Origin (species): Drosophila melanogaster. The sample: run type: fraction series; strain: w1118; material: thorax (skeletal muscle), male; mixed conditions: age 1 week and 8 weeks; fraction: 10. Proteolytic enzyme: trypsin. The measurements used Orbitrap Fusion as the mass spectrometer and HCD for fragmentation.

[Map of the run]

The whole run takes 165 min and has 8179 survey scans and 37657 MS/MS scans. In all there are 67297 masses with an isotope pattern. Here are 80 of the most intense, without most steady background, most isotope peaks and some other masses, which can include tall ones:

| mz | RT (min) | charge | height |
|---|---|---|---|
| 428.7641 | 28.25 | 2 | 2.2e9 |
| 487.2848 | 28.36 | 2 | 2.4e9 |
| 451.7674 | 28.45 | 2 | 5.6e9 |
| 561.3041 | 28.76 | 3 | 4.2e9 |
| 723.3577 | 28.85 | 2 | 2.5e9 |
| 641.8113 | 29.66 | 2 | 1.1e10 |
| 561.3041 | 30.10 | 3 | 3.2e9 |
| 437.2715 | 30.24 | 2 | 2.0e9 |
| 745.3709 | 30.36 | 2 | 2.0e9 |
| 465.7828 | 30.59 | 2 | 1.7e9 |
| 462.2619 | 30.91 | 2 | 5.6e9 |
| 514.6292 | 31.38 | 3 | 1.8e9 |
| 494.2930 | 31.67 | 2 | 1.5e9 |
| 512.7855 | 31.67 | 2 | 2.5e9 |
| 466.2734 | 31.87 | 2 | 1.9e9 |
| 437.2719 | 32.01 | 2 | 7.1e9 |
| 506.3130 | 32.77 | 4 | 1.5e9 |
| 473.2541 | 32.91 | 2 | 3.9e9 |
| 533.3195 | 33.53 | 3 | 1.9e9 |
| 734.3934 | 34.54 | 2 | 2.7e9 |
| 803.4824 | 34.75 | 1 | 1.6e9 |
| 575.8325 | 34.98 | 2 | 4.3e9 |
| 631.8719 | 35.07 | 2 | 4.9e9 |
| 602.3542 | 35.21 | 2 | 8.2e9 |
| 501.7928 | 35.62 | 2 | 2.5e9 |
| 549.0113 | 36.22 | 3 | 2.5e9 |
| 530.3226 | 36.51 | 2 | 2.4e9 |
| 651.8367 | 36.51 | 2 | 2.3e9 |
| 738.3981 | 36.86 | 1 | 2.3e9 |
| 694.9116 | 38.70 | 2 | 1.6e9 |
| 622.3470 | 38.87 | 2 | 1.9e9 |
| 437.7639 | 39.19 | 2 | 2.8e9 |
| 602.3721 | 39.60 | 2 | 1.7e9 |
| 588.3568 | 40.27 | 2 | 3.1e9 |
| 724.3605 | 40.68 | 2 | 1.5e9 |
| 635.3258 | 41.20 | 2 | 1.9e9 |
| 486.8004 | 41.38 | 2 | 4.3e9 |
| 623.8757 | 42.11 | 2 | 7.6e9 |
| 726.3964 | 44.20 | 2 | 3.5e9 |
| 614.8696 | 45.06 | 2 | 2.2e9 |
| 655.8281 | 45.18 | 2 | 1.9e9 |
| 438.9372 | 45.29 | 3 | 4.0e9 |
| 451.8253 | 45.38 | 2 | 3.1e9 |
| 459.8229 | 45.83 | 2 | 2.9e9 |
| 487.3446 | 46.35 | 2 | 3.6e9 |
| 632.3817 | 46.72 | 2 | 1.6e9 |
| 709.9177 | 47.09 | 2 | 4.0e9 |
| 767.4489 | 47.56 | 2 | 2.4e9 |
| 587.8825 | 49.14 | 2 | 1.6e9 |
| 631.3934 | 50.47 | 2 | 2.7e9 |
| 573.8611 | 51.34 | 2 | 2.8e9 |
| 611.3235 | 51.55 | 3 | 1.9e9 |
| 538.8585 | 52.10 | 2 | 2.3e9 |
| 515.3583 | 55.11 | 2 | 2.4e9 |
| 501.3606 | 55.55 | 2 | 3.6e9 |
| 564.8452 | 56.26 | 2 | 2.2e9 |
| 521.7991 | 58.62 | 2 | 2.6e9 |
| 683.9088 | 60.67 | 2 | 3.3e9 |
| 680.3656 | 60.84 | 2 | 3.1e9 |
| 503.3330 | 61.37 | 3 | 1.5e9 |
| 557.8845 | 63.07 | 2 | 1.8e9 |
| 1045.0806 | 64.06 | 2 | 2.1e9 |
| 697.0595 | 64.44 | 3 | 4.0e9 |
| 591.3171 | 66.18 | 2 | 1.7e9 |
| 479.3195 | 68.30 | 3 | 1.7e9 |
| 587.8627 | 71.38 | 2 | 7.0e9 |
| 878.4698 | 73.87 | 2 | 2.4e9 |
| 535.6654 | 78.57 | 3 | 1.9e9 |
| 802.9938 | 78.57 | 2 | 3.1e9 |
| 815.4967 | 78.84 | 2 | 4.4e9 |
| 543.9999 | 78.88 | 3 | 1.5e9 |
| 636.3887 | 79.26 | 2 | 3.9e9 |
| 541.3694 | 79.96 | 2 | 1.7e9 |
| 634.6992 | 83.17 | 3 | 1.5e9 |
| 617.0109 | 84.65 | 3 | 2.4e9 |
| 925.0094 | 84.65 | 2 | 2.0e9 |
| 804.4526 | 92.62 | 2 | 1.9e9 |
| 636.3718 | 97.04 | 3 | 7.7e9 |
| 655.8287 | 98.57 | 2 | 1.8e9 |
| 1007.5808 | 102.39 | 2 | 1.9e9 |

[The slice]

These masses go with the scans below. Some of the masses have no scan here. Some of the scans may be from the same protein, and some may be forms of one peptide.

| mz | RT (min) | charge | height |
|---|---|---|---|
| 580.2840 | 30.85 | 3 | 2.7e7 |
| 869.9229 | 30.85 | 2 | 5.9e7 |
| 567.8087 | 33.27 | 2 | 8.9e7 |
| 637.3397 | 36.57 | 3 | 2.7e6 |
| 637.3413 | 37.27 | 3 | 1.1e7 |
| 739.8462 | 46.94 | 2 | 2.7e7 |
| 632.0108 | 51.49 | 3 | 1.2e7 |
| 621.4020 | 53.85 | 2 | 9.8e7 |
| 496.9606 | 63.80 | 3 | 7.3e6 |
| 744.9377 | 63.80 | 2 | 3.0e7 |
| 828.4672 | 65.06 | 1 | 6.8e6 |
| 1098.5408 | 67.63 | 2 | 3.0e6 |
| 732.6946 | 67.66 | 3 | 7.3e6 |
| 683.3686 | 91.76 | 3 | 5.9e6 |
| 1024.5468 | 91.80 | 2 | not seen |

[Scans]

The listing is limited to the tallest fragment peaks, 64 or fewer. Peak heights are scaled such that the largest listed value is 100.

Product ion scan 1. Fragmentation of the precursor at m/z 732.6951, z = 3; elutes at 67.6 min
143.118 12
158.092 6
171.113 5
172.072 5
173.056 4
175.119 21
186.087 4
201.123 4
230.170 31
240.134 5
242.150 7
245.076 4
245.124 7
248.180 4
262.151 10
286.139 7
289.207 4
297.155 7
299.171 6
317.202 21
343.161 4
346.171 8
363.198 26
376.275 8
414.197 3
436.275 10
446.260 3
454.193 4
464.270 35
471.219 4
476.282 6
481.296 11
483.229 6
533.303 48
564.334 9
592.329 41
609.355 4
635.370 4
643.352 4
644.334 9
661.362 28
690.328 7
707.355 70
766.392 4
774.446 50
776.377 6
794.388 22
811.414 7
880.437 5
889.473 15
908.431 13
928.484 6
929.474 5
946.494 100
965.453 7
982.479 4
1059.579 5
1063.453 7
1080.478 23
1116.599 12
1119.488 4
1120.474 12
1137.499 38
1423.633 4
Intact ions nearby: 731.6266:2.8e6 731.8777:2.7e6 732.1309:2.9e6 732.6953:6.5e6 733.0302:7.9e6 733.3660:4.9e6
Peptide matches:
#1 [+229.1629]-SFQDSNGDGIGDLQGITSR | very strong
Source protein: a variant or close relative of alpha-glucosidase (Mal-A6, A1Z7F1)
Labelled peaks:
143.12 → int(GI-CO)
158.09 → y1-NH3
171.11 → int(GI)
172.07 → int(NG)
173.06 → int(GD)
175.12 → y1
186.09 → int(QG)
230.17 → cleaved tag
242.15 → int(LQ)
245.12 → y2-NH3
262.15 → y2
286.14 → int(DGI)
289.21 → a1
299.17 → int(LQG)
317.20 → b1
343.16 → int(GDGI)
346.17 → y3-NH3
363.20 → y3
414.20 → int(GDLQ)
436.28 → a2
446.26 → b2-H2O
464.27 → b2
476.28 → y4
533.30 → y5
564.33 → a3
592.33 → b3
643.35 → y6-H2O
644.33 → y6-NH3
661.36 → y6
690.33 → b4-NH3
707.36 → b4
766.39 → a5
774.45 → y7
776.38 → b5-H2O
794.39 → b5
880.44 → a6
889.47 → y8
908.43 → b6
928.48 → y9-H2O
929.47 → y9-NH3
946.49 → y9
965.45 → b7
1059.58 → y10
1063.45 → b8-NH3
1080.48 → b8
1116.60 → y11
1119.49 → b9-H2O
1120.47 → b9-NH3
1137.50 → b9

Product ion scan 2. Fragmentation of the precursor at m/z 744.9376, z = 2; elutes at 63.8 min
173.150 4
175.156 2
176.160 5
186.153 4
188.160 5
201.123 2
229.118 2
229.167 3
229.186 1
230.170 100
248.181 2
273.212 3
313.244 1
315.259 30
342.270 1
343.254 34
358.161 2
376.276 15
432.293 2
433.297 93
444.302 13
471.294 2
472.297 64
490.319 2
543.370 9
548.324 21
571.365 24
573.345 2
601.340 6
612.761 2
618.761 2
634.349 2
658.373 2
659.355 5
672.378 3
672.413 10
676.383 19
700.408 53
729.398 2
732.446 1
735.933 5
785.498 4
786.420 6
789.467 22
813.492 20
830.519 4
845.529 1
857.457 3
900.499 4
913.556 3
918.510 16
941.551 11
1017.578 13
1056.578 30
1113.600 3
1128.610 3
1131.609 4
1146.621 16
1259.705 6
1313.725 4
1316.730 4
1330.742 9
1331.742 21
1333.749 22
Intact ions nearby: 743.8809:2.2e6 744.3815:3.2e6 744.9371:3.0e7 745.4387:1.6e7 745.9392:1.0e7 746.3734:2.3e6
Peptide matches:
#1 [+229.1629]-IEVELQDGK[+229.1629] | very strong
Source protein: GH10454p (Dmel\CG10562, Q961Q8)
Labelled peaks:
201.12 → int(EV-CO)
229.12 → int(EV)
230.17 → cleaved tag
315.26 → a1
343.25 → b1
358.16 → int(EVE)
376.28 → y1
433.30 → y2
444.30 → a2
472.30 → b2
543.37 → a3
548.32 → y3
571.37 → b3
658.37 → y4-H2O
659.36 → y4-NH3
672.41 → a4
676.38 → y4
700.41 → b4
735.93 → precursor-H2O++
785.50 → a5
789.47 → y5
813.49 → b5
900.50 → y6-H2O
913.56 → a6
918.51 → y6
941.55 → b6
1017.58 → y7
1056.58 → b7
1113.60 → b8
1128.61 → y8-H2O
1146.62 → y8

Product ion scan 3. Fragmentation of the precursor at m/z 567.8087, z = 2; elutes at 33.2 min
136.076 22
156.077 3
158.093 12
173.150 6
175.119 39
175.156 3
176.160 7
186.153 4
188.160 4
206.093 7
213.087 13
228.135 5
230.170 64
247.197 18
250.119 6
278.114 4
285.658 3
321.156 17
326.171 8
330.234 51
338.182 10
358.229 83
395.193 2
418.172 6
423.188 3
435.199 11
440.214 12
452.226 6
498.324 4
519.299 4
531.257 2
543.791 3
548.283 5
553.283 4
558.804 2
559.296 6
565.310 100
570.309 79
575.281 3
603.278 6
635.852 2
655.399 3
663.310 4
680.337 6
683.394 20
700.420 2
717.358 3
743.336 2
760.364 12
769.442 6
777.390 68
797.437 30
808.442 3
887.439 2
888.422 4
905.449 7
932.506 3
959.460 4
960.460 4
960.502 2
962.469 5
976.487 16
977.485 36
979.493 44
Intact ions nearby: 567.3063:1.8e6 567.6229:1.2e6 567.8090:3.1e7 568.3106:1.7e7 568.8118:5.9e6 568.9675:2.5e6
Peptide matches:
#1 [+229.1629]-QPDLNYR | very strong
Source protein: alpha-glucosidase (Mal-A6, A1Z7F1)
Labelled peaks:
136.08 → imm(Y)
158.09 → y1-NH3
175.12 → y1
213.09 → int(PD)
228.14 → int(LN)
230.17 → cleaved tag
250.12 → int(NY-CO)
278.11 → int(NY)
321.16 → y2-NH3
326.17 → int(PDL)
330.23 → a1
338.18 → y2
358.23 → b1
435.20 → y3-NH3
440.21 → int(PDLN)
452.23 → y3
548.28 → y4-NH3
553.28 → b3-NH3
558.80 → precursor-H2O++
559.30 → precursor-NH3++
565.31 → y4
570.31 → b3
603.28 → int(PDLNY)
655.40 → a4
663.31 → y5-NH3
680.34 → y5
683.39 → b4
760.36 → y6-NH3
769.44 → a5
777.39 → y6
797.44 → b5
932.51 → a6
960.50 → b6

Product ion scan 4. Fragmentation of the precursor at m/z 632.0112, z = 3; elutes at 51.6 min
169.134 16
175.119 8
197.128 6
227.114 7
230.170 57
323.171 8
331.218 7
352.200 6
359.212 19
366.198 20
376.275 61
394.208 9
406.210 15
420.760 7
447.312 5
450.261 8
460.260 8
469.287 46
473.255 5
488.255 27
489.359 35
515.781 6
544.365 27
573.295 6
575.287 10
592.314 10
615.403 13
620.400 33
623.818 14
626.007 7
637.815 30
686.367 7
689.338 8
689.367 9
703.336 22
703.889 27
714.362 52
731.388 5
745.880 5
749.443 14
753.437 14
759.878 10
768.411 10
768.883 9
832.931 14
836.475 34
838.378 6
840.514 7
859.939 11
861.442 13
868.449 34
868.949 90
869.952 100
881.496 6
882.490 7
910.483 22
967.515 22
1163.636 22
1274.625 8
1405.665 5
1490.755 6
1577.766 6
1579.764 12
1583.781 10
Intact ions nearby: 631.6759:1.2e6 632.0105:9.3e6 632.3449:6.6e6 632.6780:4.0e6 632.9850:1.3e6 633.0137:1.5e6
Peptide matches:
#1 [+229.1629]-EESRPVMSEMIK[+229.1629] | very strong
Source protein: GH10454p (Dmel\CG10562, Q961Q8)
Labelled peaks:
169.13 → int(PV-CO)
197.13 → int(PV)
230.17 → cleaved tag
331.22 → a1
359.21 → b1
366.20 → b4++
376.28 → y1
406.21 → b5-NH3++
460.26 → a2
488.26 → b2
489.36 → y2
573.30 → b8++
575.29 → b3
620.40 → y3
626.01 → precursor-H2O+++
637.82 → b9++
703.34 → b10++
703.89 → y10++
714.36 → b4-NH3
731.39 → b4
749.44 → y4
759.88 → b11++
768.41 → y11++
836.48 → y5
910.48 → b6-NH3
967.52 → y6
1163.64 → y8
1274.63 → b9
1405.67 → b10

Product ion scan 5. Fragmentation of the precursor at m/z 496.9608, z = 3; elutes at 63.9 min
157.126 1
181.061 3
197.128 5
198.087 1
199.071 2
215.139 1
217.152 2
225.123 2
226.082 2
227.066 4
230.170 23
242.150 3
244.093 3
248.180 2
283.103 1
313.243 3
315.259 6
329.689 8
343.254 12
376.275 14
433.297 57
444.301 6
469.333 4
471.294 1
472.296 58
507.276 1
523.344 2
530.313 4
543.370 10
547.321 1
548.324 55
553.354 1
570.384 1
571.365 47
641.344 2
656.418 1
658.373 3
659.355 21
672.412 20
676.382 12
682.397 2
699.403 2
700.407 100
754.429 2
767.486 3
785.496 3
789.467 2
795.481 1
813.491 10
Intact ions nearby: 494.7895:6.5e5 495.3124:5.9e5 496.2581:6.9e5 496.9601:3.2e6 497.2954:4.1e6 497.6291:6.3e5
Same neutral mass as scan 2, in a different charge state and at about the same time. Shared peaks include that scan's b3, b4, b5, y1, y2, y3, y4 and y5.
Peptide matches:
#1 [+229.1629]-IEVELQDGK[+229.1629] | very strong
Source protein: GH10454p (Dmel\CG10562, Q961Q8)
Labelled peaks:
217.15 → y2++
230.17 → cleaved tag
242.15 → int(LQ)
244.09 → int(QD)
315.26 → a1
329.69 → y4-H2O++
343.25 → b1
376.28 → y1
433.30 → y2
444.30 → a2
472.30 → b2
530.31 → y3-H2O
543.37 → a3
548.32 → y3
553.35 → b3-H2O
571.37 → b3
658.37 → y4-H2O
659.36 → y4-NH3
672.41 → a4
676.38 → y4
682.40 → b4-H2O
700.41 → b4
785.50 → a5
789.47 → y5
795.48 → b5-H2O
813.49 → b5

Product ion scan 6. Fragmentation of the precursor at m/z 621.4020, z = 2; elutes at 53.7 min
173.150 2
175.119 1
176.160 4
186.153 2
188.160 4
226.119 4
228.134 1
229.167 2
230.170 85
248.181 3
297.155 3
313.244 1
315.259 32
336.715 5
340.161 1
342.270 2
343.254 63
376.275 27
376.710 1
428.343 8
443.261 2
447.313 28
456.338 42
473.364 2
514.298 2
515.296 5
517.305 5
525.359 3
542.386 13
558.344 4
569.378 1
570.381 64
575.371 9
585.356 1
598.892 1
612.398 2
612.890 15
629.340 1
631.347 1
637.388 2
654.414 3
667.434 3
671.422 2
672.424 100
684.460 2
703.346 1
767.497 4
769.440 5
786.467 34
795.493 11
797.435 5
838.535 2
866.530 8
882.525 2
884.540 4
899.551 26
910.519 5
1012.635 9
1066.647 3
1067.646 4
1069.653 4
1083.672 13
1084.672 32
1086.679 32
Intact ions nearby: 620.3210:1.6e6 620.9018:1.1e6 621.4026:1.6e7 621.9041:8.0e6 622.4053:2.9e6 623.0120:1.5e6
Peptide matches:
#1 [+229.1629]-LLNPQAK[+229.1629] | very strong
Source protein: alpha-glucosidase (Mal-A6, A1Z7F1)
Labelled peaks:
226.12 → int(PQ)
228.13 → int(LN)
230.17 → cleaved tag
297.16 → int(PQA)
315.26 → a1
336.72 → y4++
340.16 → int(NPQ)
343.25 → b1
376.28 → y1
428.34 → a2
447.31 → y2
456.34 → b2
542.39 → a3
558.34 → y3-NH3
570.38 → b3
575.37 → y3
612.40 → precursor-H2O++
612.89 → precursor-NH3++
654.41 → y4-H2O
667.43 → b4
672.42 → y4
767.50 → a5
769.44 → y5-NH3
786.47 → y5
795.49 → b5
838.54 → a6
866.53 → b6
882.53 → y6-NH3
899.55 → y6

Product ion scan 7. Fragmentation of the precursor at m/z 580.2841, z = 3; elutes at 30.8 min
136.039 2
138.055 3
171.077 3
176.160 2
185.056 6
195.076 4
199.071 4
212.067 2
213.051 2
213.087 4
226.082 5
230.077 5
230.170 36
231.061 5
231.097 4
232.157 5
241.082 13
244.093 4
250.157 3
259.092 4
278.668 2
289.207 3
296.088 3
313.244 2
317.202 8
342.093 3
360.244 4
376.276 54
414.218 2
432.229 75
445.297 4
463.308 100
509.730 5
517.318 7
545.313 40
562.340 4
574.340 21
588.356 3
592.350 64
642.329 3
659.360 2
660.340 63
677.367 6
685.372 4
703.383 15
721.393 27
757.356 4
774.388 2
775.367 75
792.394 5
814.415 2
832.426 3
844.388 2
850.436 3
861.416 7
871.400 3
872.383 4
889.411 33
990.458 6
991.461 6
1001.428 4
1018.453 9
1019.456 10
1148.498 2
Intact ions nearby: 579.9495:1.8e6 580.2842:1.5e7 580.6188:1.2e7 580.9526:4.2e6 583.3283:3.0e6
Peptide matches:
#1 [+229.1629]-SDLDDNEEESK[+229.1629] | very strong
Source protein: SD17909p (Cnx99A, Q86P47)
Labelled peaks:
226.08 → int(NE-H2O)
230.08 → int(DN)
230.17 → cleaved tag
231.06 → int(DD)
231.10 → int(EE-CO)
232.16 → y2++
241.08 → int(EE-H2O)
244.09 → int(NE)
259.09 → int(EE)
289.21 → a1
317.20 → b1
376.28 → y1
414.22 → b2-H2O
432.23 → b2
445.30 → y2-H2O
463.31 → y2
517.32 → a3
545.31 → b3
574.34 → y3-H2O
592.35 → y3
642.33 → b4-H2O
660.34 → b4
703.38 → y4-H2O
721.39 → y4
757.36 → b5-H2O
775.37 → b5
832.43 → y5-H2O
850.44 → y5
861.42 → a6
871.40 → b6-H2O
872.38 → b6-NH3
889.41 → b6
990.46 → a7
991.46 → a7 isotope
1001.43 → b7-NH3
1018.45 → b7
1019.46 → b7 isotope

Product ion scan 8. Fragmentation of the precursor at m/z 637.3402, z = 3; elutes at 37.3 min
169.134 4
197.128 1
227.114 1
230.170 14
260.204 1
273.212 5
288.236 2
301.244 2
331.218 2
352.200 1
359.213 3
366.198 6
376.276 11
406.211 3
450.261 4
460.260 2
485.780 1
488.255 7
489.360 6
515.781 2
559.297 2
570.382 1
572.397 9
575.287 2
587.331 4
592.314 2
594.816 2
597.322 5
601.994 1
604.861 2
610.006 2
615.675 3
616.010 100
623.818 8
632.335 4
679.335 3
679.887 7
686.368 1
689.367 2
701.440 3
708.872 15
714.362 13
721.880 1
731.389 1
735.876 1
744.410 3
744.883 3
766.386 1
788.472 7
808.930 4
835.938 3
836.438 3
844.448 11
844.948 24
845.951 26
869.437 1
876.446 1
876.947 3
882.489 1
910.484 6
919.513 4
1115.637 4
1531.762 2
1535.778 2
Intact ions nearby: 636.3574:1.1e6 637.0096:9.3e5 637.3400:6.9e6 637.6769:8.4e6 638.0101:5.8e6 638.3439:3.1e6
Compared with scan 4, the neutral mass is about 15.99 Da heavier. Shared peaks include that scan's b1, b2, b3, b4, b4++, y1 and y2.
Peptide matches:
#1 [+229.1629]-EESRPVMSEM[+15.9949]IK[+229.1629] | weak
#2 [+229.1629]-EESRPVM[+15.9949]SEMIK[+229.1629] | weak
Source protein: GH10454p (Dmel\CG10562, Q961Q8)
Labelled peaks, assuming the first:
230.17 → cleaved tag
331.22 → a1
359.21 → b1
366.20 → b4++
376.28 → y1
406.21 → b5-NH3++
460.26 → a2
488.26 → b2
489.36 → y2
572.40 → y3-CH4SO
575.29 → b3
616.01 → precursor-CH4SO+++
701.44 → y4-CH4SO
714.36 → b4-NH3
731.39 → b4
788.47 → y5-CH4SO
910.48 → b6-NH3
919.51 → y6-CH4SO
1115.64 → y8-CH4SO

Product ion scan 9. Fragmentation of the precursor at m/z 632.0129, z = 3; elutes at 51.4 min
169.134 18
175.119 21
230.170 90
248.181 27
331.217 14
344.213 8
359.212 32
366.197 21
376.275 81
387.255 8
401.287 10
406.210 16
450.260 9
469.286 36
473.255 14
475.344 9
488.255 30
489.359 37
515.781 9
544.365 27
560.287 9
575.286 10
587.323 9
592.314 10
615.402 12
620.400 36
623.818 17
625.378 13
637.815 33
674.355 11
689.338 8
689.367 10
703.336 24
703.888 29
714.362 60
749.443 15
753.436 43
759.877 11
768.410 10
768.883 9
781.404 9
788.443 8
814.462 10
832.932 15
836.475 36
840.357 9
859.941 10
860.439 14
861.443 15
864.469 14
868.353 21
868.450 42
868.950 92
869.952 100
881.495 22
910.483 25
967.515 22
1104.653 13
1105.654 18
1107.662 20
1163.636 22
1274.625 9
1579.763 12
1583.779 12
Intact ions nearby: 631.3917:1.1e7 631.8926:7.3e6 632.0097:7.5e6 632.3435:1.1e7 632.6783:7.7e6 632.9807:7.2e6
The same precursor as scan 4 and at about the same time. Shared peaks include that scan's y2, y3, y4, y5, y6, y8, y10++ and y11++.
Peptide matches:
#1 [+229.1629]-EESRPVMSEMIK[+229.1629] | very strong
Source protein: GH10454p (Dmel\CG10562, Q961Q8)
Labelled peaks:
230.17 → cleaved tag
331.22 → a1
359.21 → b1
366.20 → b4++
376.28 → y1
406.21 → b5-NH3++
488.26 → b2
489.36 → y2
575.29 → b3
620.40 → y3
637.82 → b9++
703.34 → b10++
703.89 → y10++
714.36 → b4-NH3
749.44 → y4
759.88 → b11++
768.41 → y11++
836.48 → y5
910.48 → b6-NH3
967.52 → y6
1163.64 → y8
1274.63 → b9

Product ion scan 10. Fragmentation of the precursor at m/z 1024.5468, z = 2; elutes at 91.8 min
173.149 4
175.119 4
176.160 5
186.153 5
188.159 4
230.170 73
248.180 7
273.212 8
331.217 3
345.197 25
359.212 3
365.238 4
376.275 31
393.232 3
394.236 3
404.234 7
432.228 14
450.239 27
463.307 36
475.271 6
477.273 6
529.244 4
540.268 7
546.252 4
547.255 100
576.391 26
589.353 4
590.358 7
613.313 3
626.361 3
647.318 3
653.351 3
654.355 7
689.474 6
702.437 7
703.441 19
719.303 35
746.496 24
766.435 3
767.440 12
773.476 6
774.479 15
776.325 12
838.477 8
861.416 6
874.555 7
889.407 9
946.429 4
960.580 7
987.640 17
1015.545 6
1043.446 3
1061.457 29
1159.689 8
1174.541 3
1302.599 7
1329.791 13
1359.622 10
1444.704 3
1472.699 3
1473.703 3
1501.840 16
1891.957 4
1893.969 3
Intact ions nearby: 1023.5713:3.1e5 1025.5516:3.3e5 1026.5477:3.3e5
Peptide matches:
#1 [+229.1629]-DSDGDGIGDLQGIISK[+229.1629] | very strong
Source protein: alpha-glucosidase (Mal-A6, A1Z7F1)
Labelled peaks:
230.17 → cleaved tag
345.20 → b1
376.28 → y1
404.23 → a2
432.23 → b2
463.31 → y2
529.24 → b3-H2O
547.26 → b3
576.39 → y3
689.47 → y4
719.30 → b5
746.50 → y5
776.33 → b6
861.42 → a7
874.56 → y6
889.41 → b7
946.43 → b8
987.64 → y7
1015.55 → precursor-H2O++
1043.45 → b9-H2O
1061.46 → b9
1159.69 → y9
1174.54 → b10
1302.60 → b11
1329.79 → y11
1359.62 → b12
1444.70 → a13
1472.70 → b13
1473.70 → b13 isotope
1501.84 → y13

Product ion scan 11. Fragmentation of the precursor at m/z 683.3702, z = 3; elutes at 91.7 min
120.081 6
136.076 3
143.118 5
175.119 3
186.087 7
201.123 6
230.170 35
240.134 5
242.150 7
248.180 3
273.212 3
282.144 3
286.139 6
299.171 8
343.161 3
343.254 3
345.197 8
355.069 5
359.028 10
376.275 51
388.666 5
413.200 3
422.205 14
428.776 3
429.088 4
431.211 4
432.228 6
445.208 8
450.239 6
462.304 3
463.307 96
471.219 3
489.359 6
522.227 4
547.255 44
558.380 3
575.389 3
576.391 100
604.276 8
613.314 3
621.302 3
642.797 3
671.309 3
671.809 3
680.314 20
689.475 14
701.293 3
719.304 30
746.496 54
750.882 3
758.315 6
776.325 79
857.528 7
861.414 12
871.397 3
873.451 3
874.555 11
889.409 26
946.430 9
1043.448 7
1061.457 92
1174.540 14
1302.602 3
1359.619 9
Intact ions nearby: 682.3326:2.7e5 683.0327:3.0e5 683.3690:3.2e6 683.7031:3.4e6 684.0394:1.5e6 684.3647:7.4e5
Same neutral mass as scan 10, at another charge and at about the same time. The peaks in common include that scan's b11, b12, y1, y2, y3, y4, y5 and y6.
Peptide matches:
#1 [+229.1629]-DSDGDGIGDLQGIISK[+229.1629] | very strong
Source protein: alpha-glucosidase (Mal-A6, A1Z7F1)
Labelled peaks:
186.09 → int(QG)
201.12 → int(IS)
230.17 → cleaved tag
242.15 → int(LQ)
286.14 → int(DGI)
299.17 → int(LQG)
343.16 → int(GDGI)
345.20 → b1
376.28 → y1
428.78 → y6-H2O++
432.23 → b2
463.31 → y2
547.26 → b3
558.38 → y3-H2O
576.39 → y3
604.28 → b4
689.48 → y4
701.29 → b5-H2O
719.30 → b5
746.50 → y5
758.32 → b6-H2O
776.33 → b6
857.53 → y6-NH3
861.41 → a7
871.40 → b7-H2O
874.56 → y6
889.41 → b7
946.43 → b8
1043.45 → b9-H2O
1061.46 → b9
1174.54 → b10
1302.60 → b11
1359.62 → b12

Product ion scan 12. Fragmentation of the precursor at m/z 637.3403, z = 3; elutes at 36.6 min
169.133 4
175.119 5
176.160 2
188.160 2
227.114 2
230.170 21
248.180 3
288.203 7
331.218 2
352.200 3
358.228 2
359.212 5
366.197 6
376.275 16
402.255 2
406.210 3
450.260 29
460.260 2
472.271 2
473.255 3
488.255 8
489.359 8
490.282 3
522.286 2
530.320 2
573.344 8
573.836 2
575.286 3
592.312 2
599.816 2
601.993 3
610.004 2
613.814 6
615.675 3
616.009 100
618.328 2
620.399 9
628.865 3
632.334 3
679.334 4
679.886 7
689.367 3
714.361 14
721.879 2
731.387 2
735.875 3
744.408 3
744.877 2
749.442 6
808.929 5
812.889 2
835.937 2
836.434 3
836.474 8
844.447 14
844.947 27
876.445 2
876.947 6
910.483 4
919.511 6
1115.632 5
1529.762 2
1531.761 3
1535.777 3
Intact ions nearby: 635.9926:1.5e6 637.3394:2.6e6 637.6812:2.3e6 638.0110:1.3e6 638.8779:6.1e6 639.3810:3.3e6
Relative to scan 9, the neutral mass is about 15.98 Da heavier. Shared peaks include scan 9's b2, b3, b4++, y1, y2, y3, y4 and y5.
Peptide matches:
#1 [+229.1629]-EESRPVM[+15.9949]SEMIK[+229.1629] | very strong
Source protein: GH10454p (Dmel\CG10562, Q961Q8)
Labelled peaks:
230.17 → cleaved tag
331.22 → a1
359.21 → b1
366.20 → b4++
376.28 → y1
406.21 → b5-NH3++
460.26 → a2
488.26 → b2
489.36 → y2
575.29 → b3
616.01 → precursor-CH4SO+++
620.40 → y3
714.36 → b4-NH3
731.39 → b4
749.44 → y4
836.47 → y5
910.48 → b6-NH3
919.51 → y6-CH4SO
1115.63 → y8-CH4SO

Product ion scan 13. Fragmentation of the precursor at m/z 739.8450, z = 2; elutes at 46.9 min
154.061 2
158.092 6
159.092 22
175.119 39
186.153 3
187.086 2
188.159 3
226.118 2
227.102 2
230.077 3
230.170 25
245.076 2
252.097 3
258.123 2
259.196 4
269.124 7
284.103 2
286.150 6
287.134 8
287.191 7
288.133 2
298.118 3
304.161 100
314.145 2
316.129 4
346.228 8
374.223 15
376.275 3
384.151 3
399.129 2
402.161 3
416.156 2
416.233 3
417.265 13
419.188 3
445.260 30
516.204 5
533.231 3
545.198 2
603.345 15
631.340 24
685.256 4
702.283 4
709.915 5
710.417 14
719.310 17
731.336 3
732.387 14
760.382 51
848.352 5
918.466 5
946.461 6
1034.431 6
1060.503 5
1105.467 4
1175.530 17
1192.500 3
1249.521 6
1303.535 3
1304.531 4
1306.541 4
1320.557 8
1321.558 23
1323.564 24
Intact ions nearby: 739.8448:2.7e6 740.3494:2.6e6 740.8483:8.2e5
Peptide matches:
#1 [+229.1629]-GSAWEWNDER | very strong
Source protein: alpha-glucosidase (Mal-A6, A1Z7F1)
Labelled peaks:
158.09 → y1-NH3
159.09 → imm(W)
175.12 → y1
230.08 → int(ND)
230.17 → cleaved tag
245.08 → int(DE)
258.12 → int(AW)
259.20 → a1
286.15 → y2-H2O
287.13 → y2-NH3
287.19 → b1
288.13 → int(WE-CO)
298.12 → int(WE-H2O)
304.16 → y2
316.13 → int(WE)
346.23 → a2
374.22 → b2
402.16 → y3-NH3
416.16 → int(WND)
417.27 → a3
419.19 → y3
445.26 → b3
516.20 → y4-NH3
533.23 → y4
545.20 → int(EWND)
603.35 → a4
631.34 → b4
702.28 → y5-NH3
719.31 → y5
731.34 → precursor-NH3++
732.39 → a5
760.38 → b5
848.35 → y6
918.47 → a6
946.46 → b6
1034.43 → y7
1060.50 → b7
1105.47 → y8
1175.53 → b8
1192.50 → y9

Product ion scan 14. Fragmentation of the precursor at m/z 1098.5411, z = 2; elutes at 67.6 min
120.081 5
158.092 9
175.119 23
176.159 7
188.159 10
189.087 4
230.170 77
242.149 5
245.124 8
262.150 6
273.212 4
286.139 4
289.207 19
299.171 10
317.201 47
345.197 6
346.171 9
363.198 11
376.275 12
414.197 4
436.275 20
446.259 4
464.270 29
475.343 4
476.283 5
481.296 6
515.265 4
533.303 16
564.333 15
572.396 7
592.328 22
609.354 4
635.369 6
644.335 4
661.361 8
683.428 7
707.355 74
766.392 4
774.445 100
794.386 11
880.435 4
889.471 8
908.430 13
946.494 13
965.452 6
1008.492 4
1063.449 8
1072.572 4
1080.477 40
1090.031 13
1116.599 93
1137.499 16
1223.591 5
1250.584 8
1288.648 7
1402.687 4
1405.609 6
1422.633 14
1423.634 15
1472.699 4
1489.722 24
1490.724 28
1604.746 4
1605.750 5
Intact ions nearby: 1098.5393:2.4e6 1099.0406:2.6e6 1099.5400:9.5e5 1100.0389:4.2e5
Same neutral mass as scan 1, at another charge and at about the same time. The peaks in common include that scan's y3, y4, y5, y6, y7, y8, y9 and y11.
Peptide matches:
#1 [+229.1629]-SFQDSNGDGIGDLQGITSR | very strong
Source protein: a variant or close relative of alpha-glucosidase (Mal-A6, A1Z7F1)
Labelled peaks:
120.08 → imm(F)
158.09 → y1-NH3
175.12 → y1
189.09 → int(TS)
230.17 → cleaved tag
242.15 → int(LQ)
245.12 → y2-NH3
262.15 → y2
286.14 → int(DGI)
289.21 → a1
299.17 → int(LQG)
317.20 → b1
346.17 → y3-NH3
363.20 → y3
414.20 → int(GDLQ)
436.28 → a2
446.26 → b2-H2O
464.27 → b2
476.28 → y4
533.30 → y5
564.33 → a3
592.33 → b3
644.34 → y6-NH3
661.36 → y6
707.36 → b4
766.39 → a5
774.45 → y7
794.39 → b5
880.44 → a6
889.47 → y8
908.43 → b6
946.49 → y9
965.45 → b7
1063.45 → b8-NH3
1080.48 → b8
1090.03 → precursor-NH3++
1116.60 → y11
1137.50 → b9
1250.58 → b10
1288.65 → y13
1402.69 → y14
1405.61 → b12-NH3
1422.63 → b12
1423.63 → b12 isotope
1472.70 → y15-NH3
1489.72 → y15
1490.72 → y15 isotope
1604.75 → y16
1605.75 → y16 isotope

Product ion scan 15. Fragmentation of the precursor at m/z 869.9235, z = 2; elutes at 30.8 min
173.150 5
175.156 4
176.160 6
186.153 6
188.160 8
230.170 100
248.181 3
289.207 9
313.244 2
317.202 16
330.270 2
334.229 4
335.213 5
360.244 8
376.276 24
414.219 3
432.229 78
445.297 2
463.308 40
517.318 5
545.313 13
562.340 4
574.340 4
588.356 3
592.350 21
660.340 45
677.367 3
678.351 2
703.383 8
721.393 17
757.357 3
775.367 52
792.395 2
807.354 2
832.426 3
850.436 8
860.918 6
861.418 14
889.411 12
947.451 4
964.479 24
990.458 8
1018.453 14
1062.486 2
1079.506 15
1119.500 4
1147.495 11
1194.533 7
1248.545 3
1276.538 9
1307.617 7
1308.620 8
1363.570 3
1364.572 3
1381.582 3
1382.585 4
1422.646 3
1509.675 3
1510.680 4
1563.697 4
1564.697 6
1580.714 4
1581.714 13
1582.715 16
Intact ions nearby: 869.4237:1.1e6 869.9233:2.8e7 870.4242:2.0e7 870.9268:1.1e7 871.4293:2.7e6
Same neutral mass as scan 7, in a different charge state and at about the same time. The peaks in common include scan 7's b5, b6, b7, y1, y2, y3, y4 and y5.
Peptide matches:
#1 [+229.1629]-SDLDDNEEESK[+229.1629] | very strong
Source protein: SD17909p (Cnx99A, Q86P47)
Labelled peaks:
230.17 → cleaved tag
289.21 → a1
317.20 → b1
376.28 → y1
414.22 → b2-H2O
432.23 → b2
445.30 → y2-H2O
463.31 → y2
517.32 → a3
545.31 → b3
574.34 → y3-H2O
592.35 → y3
660.34 → b4
703.38 → y4-H2O
721.39 → y4
757.36 → b5-H2O
775.37 → b5
832.43 → y5-H2O
850.44 → y5
860.92 → precursor-H2O++
861.42 → precursor-NH3++
889.41 → b6
947.45 → y6-NH3
964.48 → y6
990.46 → a7
1018.45 → b7
1062.49 → y7-NH3
1079.51 → y7
1119.50 → a8
1147.50 → b8
1194.53 → y8
1248.55 → a9
1276.54 → b9
1307.62 → y9
1308.62 → y9 isotope
1363.57 → b10
1364.57 → b10 isotope
1422.65 → y10

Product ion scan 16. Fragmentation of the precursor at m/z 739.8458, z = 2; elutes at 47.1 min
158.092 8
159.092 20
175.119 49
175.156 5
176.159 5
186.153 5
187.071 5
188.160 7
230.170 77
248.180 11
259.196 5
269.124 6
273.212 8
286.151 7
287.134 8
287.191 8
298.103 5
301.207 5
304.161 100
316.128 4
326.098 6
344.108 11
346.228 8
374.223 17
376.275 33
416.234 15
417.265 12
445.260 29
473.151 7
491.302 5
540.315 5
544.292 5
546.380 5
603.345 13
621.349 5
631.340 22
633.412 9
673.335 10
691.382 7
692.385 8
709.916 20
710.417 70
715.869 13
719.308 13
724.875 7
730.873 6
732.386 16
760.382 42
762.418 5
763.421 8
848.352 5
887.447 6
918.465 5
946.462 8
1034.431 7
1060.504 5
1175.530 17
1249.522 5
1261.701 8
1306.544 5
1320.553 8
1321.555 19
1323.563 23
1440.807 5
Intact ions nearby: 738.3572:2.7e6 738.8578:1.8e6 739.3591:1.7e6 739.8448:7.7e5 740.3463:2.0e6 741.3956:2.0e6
The same precursor as scan 13 and at about the same time. Shared peaks include scan 13's b6, b7, b8, y1, y2, y5, y6 and y7.
Peptide matches:
#1 [+229.1629]-GSAWEWNDER | very strong
Source protein: alpha-glucosidase (Mal-A6, A1Z7F1)
Labelled peaks:
158.09 → y1-NH3
159.09 → imm(W)
175.12 → y1
230.17 → cleaved tag
259.20 → a1
286.15 → y2-H2O
287.13 → y2-NH3
287.19 → b1
304.16 → y2
316.13 → int(WE)
346.23 → a2
374.22 → b2
417.27 → a3
445.26 → b3
603.35 → a4
631.34 → b4
719.31 → y5
732.39 → a5
760.38 → b5
848.35 → y6
918.47 → a6
946.46 → b6
1034.43 → y7
1060.50 → b7
1175.53 → b8

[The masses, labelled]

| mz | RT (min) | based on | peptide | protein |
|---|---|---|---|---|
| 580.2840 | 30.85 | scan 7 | [+229.1629]-SDLDDNEEESK[+229.1629] | Cnx99A |
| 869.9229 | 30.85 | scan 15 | [+229.1629]-SDLDDNEEESK[+229.1629] | Cnx99A |
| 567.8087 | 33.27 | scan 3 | [+229.1629]-QPDLNYR | Mal-A6 |
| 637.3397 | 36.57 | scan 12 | [+229.1629]-EESRPVM[+15.9949]SEMIK[+229.1629] | GH10454p (Q961Q8) |
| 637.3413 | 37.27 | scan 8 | [+229.1629]-EESRPVMSEM[+15.9949]IK[+229.1629] (site uncertain) | GH10454p (Q961Q8) |
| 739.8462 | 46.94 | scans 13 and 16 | [+229.1629]-GSAWEWNDER | Mal-A6 |
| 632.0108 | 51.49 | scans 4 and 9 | [+229.1629]-EESRPVMSEMIK[+229.1629] | GH10454p (Q961Q8) |
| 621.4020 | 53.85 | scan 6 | [+229.1629]-LLNPQAK[+229.1629] | Mal-A6 |
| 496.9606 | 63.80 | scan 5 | [+229.1629]-IEVELQDGK[+229.1629] | GH10454p (Q961Q8) |
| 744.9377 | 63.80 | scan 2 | [+229.1629]-IEVELQDGK[+229.1629] | GH10454p (Q961Q8) |
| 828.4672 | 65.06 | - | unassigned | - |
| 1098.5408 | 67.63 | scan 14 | [+229.1629]-SFQDSNGDGIGDLQGITSR | a variant or close relative of Mal-A6 |
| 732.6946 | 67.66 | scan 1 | [+229.1629]-SFQDSNGDGIGDLQGITSR | a variant or close relative of Mal-A6 |
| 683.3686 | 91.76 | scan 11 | [+229.1629]-DSDGDGIGDLQGIISK[+229.1629] | Mal-A6 |
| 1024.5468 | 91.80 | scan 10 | [+229.1629]-DSDGDGIGDLQGIISK[+229.1629] | Mal-A6 |

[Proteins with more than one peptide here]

- Scans 1, 3, 6, 10, 11, 13, 14 and 16: 5 peptides of alpha-glucosidase (Mal-A6, A1Z7F1) or of its close relatives.
- Scans 2, 4, 5, 8, 9 and 12: 2 peptides of GH10454p (Dmel\CG10562, Q961Q8). These scans cover residues 53-61 and 189-200 of its 405 residues.